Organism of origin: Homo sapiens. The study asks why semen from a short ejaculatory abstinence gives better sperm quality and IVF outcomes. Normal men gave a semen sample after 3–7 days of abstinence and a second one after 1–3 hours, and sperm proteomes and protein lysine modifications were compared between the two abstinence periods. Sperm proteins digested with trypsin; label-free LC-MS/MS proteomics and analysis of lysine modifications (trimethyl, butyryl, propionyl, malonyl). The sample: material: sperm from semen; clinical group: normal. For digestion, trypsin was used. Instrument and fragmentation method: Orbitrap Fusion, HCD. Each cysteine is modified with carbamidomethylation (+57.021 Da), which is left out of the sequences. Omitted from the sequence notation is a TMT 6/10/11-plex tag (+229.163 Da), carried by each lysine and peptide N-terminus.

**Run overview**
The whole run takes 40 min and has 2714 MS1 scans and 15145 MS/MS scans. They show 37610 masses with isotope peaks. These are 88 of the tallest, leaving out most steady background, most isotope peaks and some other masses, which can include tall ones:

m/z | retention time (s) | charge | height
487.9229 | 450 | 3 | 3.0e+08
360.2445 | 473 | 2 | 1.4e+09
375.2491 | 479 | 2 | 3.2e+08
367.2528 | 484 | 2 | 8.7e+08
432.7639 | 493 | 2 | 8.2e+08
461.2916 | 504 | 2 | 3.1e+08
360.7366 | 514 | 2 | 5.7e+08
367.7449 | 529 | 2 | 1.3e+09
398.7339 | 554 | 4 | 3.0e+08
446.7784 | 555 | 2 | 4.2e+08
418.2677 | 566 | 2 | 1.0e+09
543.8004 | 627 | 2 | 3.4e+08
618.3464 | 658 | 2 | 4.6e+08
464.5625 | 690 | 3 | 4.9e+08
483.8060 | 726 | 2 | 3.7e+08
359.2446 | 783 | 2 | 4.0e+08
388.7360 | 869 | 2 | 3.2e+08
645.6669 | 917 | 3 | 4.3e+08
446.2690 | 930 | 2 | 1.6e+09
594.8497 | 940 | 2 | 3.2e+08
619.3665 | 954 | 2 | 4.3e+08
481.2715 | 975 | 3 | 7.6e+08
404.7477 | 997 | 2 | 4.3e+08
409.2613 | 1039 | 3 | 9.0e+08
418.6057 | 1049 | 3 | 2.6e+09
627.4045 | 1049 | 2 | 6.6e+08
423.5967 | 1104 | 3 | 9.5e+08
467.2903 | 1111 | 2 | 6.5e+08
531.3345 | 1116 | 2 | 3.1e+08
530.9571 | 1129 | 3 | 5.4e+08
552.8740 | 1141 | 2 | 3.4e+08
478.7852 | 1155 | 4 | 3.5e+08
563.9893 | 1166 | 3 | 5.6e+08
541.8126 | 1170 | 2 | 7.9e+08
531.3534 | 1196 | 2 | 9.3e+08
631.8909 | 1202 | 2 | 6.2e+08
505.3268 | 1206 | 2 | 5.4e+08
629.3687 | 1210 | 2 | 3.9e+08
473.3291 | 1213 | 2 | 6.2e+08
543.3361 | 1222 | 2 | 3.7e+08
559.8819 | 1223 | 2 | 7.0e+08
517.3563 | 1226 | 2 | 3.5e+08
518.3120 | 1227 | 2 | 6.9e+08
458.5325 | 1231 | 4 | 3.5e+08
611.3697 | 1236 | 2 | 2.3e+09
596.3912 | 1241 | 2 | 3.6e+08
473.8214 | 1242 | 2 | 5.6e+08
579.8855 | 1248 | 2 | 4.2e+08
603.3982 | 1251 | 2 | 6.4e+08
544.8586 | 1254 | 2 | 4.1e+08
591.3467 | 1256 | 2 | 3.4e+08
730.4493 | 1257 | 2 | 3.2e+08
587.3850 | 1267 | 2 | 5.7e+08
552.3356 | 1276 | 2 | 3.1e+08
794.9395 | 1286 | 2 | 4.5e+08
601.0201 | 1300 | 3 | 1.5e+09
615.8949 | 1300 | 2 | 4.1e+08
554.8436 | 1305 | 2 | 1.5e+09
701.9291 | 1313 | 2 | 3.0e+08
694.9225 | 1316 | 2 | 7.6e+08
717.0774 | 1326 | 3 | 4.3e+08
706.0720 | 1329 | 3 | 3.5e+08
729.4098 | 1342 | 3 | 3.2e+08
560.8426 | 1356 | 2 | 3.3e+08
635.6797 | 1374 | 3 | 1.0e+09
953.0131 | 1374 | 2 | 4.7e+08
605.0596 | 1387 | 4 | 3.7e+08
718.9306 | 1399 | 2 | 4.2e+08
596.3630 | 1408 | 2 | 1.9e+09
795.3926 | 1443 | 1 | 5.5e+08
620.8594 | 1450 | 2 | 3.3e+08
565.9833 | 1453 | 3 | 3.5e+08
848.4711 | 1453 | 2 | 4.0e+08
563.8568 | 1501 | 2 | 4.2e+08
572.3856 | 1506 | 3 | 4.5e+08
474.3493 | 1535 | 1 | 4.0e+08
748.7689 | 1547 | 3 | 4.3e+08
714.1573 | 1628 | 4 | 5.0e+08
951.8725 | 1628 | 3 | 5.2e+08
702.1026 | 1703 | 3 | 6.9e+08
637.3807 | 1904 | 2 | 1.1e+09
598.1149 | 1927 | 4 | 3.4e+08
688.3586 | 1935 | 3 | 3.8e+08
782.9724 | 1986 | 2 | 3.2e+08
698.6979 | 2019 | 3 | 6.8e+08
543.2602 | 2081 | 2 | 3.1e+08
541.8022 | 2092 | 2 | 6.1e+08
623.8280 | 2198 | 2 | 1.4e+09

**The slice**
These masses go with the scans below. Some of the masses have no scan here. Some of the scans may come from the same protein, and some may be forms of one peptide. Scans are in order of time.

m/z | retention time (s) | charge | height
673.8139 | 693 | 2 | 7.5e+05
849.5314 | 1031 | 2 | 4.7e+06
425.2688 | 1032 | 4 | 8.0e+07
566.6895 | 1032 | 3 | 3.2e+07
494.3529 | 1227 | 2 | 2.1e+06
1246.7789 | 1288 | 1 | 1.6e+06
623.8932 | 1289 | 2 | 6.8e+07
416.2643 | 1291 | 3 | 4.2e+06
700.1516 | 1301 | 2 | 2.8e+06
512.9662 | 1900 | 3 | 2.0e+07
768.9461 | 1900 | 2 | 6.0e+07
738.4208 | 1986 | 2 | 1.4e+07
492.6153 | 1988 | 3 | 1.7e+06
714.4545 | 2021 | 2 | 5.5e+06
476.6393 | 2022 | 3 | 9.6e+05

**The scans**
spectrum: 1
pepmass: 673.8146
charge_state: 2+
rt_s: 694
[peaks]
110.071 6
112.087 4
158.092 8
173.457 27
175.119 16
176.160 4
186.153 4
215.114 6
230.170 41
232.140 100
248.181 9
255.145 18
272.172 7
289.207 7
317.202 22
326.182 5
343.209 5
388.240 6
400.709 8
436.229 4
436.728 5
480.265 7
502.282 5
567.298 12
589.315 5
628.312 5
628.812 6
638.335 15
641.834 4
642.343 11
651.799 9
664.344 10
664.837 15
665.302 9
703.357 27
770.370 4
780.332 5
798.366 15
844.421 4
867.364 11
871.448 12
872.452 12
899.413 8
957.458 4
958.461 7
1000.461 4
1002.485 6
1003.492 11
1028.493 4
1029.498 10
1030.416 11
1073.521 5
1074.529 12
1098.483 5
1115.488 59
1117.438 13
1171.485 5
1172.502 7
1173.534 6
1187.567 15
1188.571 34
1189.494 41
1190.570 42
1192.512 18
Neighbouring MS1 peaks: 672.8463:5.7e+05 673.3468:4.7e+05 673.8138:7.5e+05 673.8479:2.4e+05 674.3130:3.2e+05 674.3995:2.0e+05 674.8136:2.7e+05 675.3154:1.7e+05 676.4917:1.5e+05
Assignments: y1 +R 175.119, y2 +G 232.140, y7 780.332, y8 +S 867.364, b1 +S 317.202, b2 +Y 480.265, b3 +S 567.298, b4 +A 638.335, b5 +C 798.366, b6 +T 899.413, b7 +T 1000.461, b8 +D 1115.488, b9 +G 1172.502, y1-NH3 158.092, y2-NH3 215.114, a1 289.207, a5 770.370, precursor-NH3^2 665.302, imm(R-NH3) 112.087, cleaved tag 230.170
Proposed sequence: SYSACTTDGR
ID confidence: 99%
From: Matrix metalloproteinase-9 (MMP9, P14780)
Apparently also in the isolation window: SANSNPAMAPR [z=2] - y2 272.172, y3 343.209, b2 388.240, b3 502.282, b4 589.315, y6 642.343, b5 703.357, b7 871.448, y9 957.458, b8 1002.485, y10 1028.493, b9 1073.521

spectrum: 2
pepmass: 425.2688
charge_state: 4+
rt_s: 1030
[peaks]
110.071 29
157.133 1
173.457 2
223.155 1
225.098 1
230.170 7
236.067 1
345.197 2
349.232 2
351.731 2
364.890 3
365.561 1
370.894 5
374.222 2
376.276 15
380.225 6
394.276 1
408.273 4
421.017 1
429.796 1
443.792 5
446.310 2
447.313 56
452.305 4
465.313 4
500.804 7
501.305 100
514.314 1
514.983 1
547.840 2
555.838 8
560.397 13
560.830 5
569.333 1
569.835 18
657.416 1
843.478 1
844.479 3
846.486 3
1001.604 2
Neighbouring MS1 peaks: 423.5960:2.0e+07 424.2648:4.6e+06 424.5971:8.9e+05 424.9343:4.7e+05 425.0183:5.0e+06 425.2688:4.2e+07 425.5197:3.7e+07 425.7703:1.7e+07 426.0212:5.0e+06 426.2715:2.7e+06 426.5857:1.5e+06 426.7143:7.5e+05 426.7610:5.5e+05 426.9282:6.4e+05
Assignments: y1 +K 376.276, y2 +A 447.313, y3 +L 560.397, y4^2 +H 349.232, b1 +D 345.197, b2^2 +K 351.731, b3^2 +L 408.273, b4^2 +A 443.792, b5 +D 1001.604, b5^2 501.305, b6^2 +H 569.835, b6^3 380.225, b6-H2O^2 560.830, int. KLAD 657.416, imm(H) 110.071, cleaved tag 230.170
Proposed sequence: DKLADHLAK
ID confidence: 99%
From: Tektin-1 (TEKT1, Q969V4)

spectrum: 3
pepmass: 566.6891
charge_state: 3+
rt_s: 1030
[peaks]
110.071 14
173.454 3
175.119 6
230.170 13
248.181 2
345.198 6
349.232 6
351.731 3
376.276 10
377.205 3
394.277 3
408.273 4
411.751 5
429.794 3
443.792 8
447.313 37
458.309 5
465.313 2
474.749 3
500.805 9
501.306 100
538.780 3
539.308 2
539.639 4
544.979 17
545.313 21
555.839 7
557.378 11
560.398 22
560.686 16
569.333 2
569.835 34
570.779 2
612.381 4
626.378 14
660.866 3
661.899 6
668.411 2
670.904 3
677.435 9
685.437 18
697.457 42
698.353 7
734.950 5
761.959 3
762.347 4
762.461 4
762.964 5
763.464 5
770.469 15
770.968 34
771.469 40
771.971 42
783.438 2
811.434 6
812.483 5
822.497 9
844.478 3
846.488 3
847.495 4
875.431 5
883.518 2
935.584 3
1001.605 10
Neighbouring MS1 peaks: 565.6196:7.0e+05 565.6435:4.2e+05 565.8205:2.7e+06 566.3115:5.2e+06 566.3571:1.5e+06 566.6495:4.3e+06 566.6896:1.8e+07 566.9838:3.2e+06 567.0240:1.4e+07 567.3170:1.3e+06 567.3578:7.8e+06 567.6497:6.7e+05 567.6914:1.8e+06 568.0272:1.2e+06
Same neutral mass as scan 2, in a different charge state and at about the same time. Recurring here: that scan's b4^2, b5, b5^2, b6^2, y1, y2, y3 and y4^2.
Assignments: y1 +K 376.276, y2 +A 447.313, y3 +L 560.398, y4 +H 697.457, y4^2 349.232, y5 +D 812.483, y6 +A 883.518, y8^2 +KL 677.435, b1 +D 345.198, b2^2 +K 351.731, b3^2 +L 408.273, b4^2 +A 443.792, b5 +D 1001.605, b5^2 501.306, b6^2 +H 569.835, b7^2 +L 626.378, b8^2 +A 661.899, precursor-H2O^3 560.686, imm(H) 110.071, cleaved tag 230.170
Proposed sequence: DKLADHLAK
ID confidence: 99%
From: Tektin-1 (TEKT1, Q969V4)
Apparently also in the isolation window: M[+15.9949]PCQLHQVIVAR [z=3] - y1 175.119, y4 458.309, y5 557.378, y6 685.437, b4 762.347, y7 822.497, b5 875.431, y8 935.584

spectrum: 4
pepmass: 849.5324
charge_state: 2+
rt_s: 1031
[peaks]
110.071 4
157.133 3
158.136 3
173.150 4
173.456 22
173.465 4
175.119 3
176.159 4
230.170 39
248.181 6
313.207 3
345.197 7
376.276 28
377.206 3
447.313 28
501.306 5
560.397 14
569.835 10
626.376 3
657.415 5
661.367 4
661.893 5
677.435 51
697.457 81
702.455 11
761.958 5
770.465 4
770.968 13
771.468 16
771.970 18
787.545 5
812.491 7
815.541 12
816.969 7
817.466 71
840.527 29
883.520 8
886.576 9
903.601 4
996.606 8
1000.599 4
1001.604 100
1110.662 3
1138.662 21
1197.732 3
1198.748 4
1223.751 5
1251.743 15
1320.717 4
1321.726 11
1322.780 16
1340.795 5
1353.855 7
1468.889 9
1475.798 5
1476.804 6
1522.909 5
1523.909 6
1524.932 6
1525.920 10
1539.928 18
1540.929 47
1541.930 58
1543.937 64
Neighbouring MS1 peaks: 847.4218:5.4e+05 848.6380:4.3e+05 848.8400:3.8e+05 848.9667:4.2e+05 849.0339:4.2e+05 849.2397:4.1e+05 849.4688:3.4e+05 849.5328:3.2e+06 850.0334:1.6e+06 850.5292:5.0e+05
The same neutral mass as scan 2, at another charge and at about the same time. The peaks in common include scan 2's b1, b5, b5^2, b6^2, y1, y2 and y3.
Assignments: y1 +K 376.276, y2 +A 447.313, y3 +L 560.397, y4 +H 697.457, y5 +D 812.491, y6 +A 883.520, y7 +L 996.606, y8 +K 1353.855, y8^2 677.435, b1 +D 345.197, b2 +K 702.455, b3 +L 815.541, b4 +A 886.576, b5 +D 1001.604, b5^2 501.306, b6 +H 1138.662, b6^2 569.835, b7 +L 1251.743, b7^2 626.376, b8 +A 1322.780, b8^2 661.893, a3 787.545, a6 1110.662, a7 1223.751, precursor-H2O^2 840.527, int. KLAD 657.415, imm(H) 110.071, cleaved tag 230.170
Proposed sequence: DKLADHLAK
ID confidence: 99%
From: Tektin-1 (TEKT1, Q969V4)

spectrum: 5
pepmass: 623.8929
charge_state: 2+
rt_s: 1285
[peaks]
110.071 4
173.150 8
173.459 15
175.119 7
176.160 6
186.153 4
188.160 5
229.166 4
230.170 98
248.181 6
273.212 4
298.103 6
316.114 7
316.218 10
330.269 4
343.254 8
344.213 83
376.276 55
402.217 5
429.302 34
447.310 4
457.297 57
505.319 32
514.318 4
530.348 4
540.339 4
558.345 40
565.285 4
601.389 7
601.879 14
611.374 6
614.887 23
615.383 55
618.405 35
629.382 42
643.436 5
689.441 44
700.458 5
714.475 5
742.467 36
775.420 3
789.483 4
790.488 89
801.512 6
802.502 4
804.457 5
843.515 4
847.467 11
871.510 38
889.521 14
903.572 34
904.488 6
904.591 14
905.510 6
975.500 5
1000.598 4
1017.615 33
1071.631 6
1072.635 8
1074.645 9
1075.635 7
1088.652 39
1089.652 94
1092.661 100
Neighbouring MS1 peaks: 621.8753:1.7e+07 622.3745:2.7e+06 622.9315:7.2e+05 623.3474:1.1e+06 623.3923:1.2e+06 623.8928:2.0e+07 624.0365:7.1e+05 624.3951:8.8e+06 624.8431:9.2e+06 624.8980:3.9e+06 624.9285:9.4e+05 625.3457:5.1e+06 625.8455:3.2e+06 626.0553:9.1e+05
Assignments: y1 +K 376.276, y2 +E 505.319, y3 +L 618.405, y4 +A 689.441, y5 +T 790.488, y6 +I 903.572, b1 +N 344.213, b2 +I 457.297, b3 +T 558.345, b4 +A 629.382, b5 +L 742.467, b6 +E 871.510, b3-H2O 540.339, b4-H2O 611.374, a1 316.218, a2 429.302, a3 530.348, a4 601.389, a5 714.475, a6 843.515, precursor-H2O^2 614.887, precursor-NH3^2 615.383, cleaved tag 230.170
Proposed sequence: NITALEK
ID confidence: 99%
From: Tektin-1 (TEKT1, Q969V4)
Apparently also in the isolation window: GDYPLEAVR [z=2] - y1 175.119, b2 402.217, b3 565.285, b5 775.420, y7 847.467, b7 975.500

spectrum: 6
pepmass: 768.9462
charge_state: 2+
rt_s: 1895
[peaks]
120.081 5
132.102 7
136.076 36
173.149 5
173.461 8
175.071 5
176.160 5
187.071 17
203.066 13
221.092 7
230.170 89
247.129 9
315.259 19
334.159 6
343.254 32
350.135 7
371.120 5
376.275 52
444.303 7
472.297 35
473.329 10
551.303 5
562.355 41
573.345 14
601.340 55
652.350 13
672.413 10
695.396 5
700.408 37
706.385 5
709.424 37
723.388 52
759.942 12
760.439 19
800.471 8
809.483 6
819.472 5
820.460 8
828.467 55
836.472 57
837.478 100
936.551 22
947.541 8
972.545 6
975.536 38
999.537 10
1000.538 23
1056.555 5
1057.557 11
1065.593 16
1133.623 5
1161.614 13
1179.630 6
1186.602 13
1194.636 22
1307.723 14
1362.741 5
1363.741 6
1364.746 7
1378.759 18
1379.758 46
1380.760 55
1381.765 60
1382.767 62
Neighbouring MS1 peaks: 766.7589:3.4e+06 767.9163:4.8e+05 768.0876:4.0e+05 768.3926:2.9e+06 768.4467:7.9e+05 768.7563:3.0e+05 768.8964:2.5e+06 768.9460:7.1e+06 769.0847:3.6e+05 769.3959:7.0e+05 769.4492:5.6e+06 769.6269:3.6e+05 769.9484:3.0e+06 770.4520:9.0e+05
Assignments: y1 +K 376.275, y2 +W 562.355, y3 +F 709.424, y4 +Q 837.478, y5 +V 936.551, y6 +E 1065.593, y7 +E 1194.636, b1 +L 343.254, b2 +E 472.297, b3 +E 601.340, b4 +V 700.408, b5 +Q 828.467, b6 +F 975.536, b7 +W 1161.614, y4-H2O 819.472, y4-NH3 820.460, a1 315.259, a2 444.303, a3 573.345, a4 672.413, a5 800.471, a6 947.541, a7 1133.623, precursor-H2O^2 759.942, precursor-NH3^2 760.439, imm(F) 120.081, cleaved tag 230.170
Proposed sequence: LEEVQFWK
ID confidence: 99%
From: Tektin-1 (TEKT1, Q969V4)

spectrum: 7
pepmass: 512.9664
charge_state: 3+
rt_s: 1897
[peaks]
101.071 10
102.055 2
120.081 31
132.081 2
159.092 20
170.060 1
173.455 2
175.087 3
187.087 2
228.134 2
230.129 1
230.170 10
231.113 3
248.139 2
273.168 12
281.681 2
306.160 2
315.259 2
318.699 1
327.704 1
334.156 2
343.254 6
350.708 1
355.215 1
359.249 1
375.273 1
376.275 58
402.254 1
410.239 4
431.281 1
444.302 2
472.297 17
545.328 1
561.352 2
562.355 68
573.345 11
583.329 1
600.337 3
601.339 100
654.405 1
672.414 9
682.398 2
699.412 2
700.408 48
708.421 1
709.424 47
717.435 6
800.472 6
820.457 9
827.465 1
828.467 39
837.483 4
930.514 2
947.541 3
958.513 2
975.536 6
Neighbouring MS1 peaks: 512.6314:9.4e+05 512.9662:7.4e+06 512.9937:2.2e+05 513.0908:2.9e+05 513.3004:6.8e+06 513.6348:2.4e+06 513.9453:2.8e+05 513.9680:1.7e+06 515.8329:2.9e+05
The same neutral mass as scan 6, at another charge and at about the same time. Recurring here: scan 6's b3, b4, b5, b6, y1, y2, y3 and y4.
Assignments: y1 +K 376.275, y2 +W 562.355, y2^2 281.681, y3 +F 709.424, y3^2 355.215, y4 +Q 837.483, b1 +L 343.254, b2 +E 472.297, b3 +E 601.339, b4 +V 700.408, b5 +Q 828.467, b6 +F 975.536, y1-NH3 359.249, y2-NH3 545.328, y2-NH3^2 273.168, y4-NH3 820.457, b3-H2O 583.329, b4-H2O 682.398, b6-NH3 958.513, a1 315.259, a2 444.302, a3 573.345, a4 672.414, a5 800.472, a6 947.541, int. VQ 228.134, int. FW-CO 306.160, int. FW 334.156, imm(Q) 101.071, imm(E) 102.055, imm(F) 120.081, imm(W) 159.092, cleaved tag 230.170
Proposed sequence: LEEVQFWK
ID confidence: 99%
From: Tektin-1 (TEKT1, Q969V4)

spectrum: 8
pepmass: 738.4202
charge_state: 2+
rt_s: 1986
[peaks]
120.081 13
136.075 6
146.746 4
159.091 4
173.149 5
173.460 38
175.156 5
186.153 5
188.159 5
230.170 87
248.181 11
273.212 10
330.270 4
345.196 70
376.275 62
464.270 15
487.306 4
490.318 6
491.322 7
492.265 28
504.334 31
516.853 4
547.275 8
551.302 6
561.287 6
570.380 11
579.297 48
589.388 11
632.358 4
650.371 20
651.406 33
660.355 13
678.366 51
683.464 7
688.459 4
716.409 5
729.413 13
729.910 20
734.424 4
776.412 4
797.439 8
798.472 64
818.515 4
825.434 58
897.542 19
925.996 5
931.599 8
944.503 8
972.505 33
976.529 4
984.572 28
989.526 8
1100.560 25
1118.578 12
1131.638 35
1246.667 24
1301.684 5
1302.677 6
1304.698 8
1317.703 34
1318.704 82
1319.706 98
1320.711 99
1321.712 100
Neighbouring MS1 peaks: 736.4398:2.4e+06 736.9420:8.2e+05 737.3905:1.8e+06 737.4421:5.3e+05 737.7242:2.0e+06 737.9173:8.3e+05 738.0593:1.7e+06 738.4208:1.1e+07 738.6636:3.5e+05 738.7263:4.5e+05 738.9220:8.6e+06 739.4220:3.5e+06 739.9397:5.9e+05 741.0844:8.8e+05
Assignments: y1 +K 376.275, y2 +Q 504.334, y3 +F 651.406, y4 +F 798.472, y5 +V 897.542, y6 +S 984.572, y7 +F 1131.638, b1 +D 345.196, b2 +F 492.265, b3 +S 579.297, b4 +V 678.366, b5 +F 825.434, b6 +F 972.505, b7 +Q 1100.560, y2-NH3 487.306, b3-H2O 561.287, b4-H2O 660.355, a2 464.270, a3 551.302, a4 650.371, a5 797.439, a6 944.503, precursor-H2O^2 729.413, precursor-NH3^2 729.910, imm(F) 120.081, cleaved tag 230.170
Proposed sequence: DFSVFFQK
ID confidence: 99%
From: Mitochondrial proton/calcium exchanger protein (LETM1, O95202)

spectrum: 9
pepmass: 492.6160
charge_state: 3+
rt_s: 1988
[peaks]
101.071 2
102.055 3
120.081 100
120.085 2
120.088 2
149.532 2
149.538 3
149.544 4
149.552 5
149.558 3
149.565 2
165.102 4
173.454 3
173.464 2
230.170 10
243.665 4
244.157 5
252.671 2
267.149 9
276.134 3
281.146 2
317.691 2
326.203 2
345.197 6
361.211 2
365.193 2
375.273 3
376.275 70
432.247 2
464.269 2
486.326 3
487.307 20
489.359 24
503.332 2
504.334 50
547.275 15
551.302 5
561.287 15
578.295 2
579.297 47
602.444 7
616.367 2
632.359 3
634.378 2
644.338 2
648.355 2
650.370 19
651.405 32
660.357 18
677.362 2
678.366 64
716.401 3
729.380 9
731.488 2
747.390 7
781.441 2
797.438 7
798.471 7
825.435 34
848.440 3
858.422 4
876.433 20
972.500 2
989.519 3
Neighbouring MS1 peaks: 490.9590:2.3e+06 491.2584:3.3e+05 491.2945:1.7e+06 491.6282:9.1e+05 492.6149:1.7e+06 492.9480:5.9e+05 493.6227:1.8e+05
The same neutral mass as scan 8, at another charge and at about the same time. Recurring here: scan 8's b3, b4, b5, b6, y1, y2, y3 and y4.
Assignments: y1 +K 376.275, y2 +Q 504.334, y2^2 252.671, y3 +F 651.405, y3^2 326.203, y4 +F 798.471, b1 +D 345.197, b3 +FS 579.297, b4 +V 678.366, b5 +F 825.435, b6 +F 972.500, y2-H2O 486.326, y2-NH3 487.307, y2-NH3^2 244.157, y3-NH3 634.378, y3-NH3^2 317.691, y4-NH3 781.441, b3-H2O 561.287, b4-H2O 660.357, a2 464.269, a3 551.302, a4 650.370, a5 797.438, int. FQ 276.134, imm(Q) 101.071, imm(F) 120.081, cleaved tag 230.170
Proposed sequence: DFSVFFQK
ID confidence: 99%
From: Mitochondrial proton/calcium exchanger protein (LETM1, O95202)
Apparently also in the isolation window: MADLSELLK [z=3] - b2 432.247, y2 489.359, b3 547.275, y3 602.444, y4 731.488, b5 747.390, b6 876.433, b7 989.519

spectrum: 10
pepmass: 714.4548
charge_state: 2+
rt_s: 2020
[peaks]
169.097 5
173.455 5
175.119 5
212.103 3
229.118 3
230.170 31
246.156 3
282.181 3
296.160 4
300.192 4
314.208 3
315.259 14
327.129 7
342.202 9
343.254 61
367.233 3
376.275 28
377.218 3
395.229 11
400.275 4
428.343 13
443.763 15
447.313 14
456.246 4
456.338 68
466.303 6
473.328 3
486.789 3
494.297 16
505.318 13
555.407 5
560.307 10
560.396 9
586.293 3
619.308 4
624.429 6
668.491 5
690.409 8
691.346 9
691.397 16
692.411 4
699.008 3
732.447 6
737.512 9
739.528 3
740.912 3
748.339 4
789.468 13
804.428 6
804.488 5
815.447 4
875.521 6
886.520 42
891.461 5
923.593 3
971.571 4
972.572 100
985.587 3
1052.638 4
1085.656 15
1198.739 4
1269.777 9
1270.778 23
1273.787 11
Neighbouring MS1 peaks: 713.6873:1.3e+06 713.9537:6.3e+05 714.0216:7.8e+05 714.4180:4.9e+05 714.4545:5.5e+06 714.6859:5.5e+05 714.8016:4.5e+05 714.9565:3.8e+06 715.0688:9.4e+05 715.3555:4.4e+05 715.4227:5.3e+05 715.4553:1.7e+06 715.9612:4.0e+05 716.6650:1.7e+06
Assignments: y1 +K 376.275, y2 +E 505.318, y3 +W 691.397, y4 +L 804.488, y5 +A 875.521, y6 +P 972.572, y6^2 486.789, y7 +I 1085.656, b1 +L 343.254, b2 +I 456.338, b4 +PA 624.429, b5 +L 737.512, b6 +W 923.593, b7 +E 1052.638, a1 315.259, a2 428.343, int. PA 169.097, int. IPA 282.181, cleaved tag 230.170
Proposed sequence: LIPALWEK
ID confidence: 99%
From: Pyroglutamyl-peptidase 1 (PGPEP1, Q9NXJ5)

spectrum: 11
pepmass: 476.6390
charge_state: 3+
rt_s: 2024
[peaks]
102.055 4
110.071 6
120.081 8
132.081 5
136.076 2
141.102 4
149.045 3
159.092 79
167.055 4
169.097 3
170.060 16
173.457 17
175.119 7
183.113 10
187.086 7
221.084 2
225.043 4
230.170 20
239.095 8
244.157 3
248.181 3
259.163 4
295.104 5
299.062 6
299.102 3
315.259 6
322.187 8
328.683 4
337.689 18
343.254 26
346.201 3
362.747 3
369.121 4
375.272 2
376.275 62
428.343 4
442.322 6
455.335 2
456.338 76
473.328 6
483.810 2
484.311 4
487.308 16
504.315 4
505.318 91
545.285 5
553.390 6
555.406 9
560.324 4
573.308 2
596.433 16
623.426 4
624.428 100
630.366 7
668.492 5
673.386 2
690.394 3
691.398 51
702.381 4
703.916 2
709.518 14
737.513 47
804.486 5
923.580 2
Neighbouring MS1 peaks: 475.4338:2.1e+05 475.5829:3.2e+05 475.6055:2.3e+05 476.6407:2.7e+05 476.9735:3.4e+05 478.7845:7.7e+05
Same neutral mass as scan 10, in a different charge state and at about the same time. The peaks in common include scan 10's b1, b2, b4, b5, y1, y2, y3 and y4.
Assignments: y1 +K 376.275, y2 +E 505.318, y3 +W 691.398, y3^2 346.201, y4 +L 804.486, b1 +L 343.254, b2 +I 456.338, b3 +P 553.390, b4 +A 624.428, b5 +L 737.513, y2-H2O 487.308, y2-H2O^2 244.157, y3-H2O 673.386, y3-NH3^2 337.689, a1 315.259, a2 428.343, a4 596.433, a5 709.518, int. PA-CO 141.102, int. PA 169.097, imm(E) 102.055, imm(W) 159.092, cleaved tag 230.170
Proposed sequence: LIPALWEK
ID confidence: 99%
From: Pyroglutamyl-peptidase 1 (PGPEP1, Q9NXJ5)

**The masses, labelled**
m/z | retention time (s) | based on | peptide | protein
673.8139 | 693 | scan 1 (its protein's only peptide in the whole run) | SYSACTTDGR | MMP9 (rests on one peptide)
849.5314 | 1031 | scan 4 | DKLADHLAK | TEKT1
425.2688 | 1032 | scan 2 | DKLADHLAK | TEKT1
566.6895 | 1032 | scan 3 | DKLADHLAK | TEKT1
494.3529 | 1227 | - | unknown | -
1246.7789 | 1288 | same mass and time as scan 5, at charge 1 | NITALEK | TEKT1
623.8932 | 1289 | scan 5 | NITALEK | TEKT1
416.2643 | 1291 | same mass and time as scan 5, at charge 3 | NITALEK | TEKT1
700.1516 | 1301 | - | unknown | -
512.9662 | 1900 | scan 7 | LEEVQFWK | TEKT1
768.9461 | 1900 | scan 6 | LEEVQFWK | TEKT1
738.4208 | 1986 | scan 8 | DFSVFFQK | LETM1
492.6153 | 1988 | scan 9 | DFSVFFQK | LETM1
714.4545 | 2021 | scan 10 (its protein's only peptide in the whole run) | LIPALWEK | PGPEP1 (rests on one peptide)
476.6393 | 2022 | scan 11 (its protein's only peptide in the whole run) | LIPALWEK | PGPEP1 (rests on one peptide)

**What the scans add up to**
- Scans 2, 3, 4, 5, 6 and 7: 3 peptides of Tektin-1 (TEKT1, Q969V4). These scans cover residues 67-74, 276-284 and 295-301 of its 418 residues.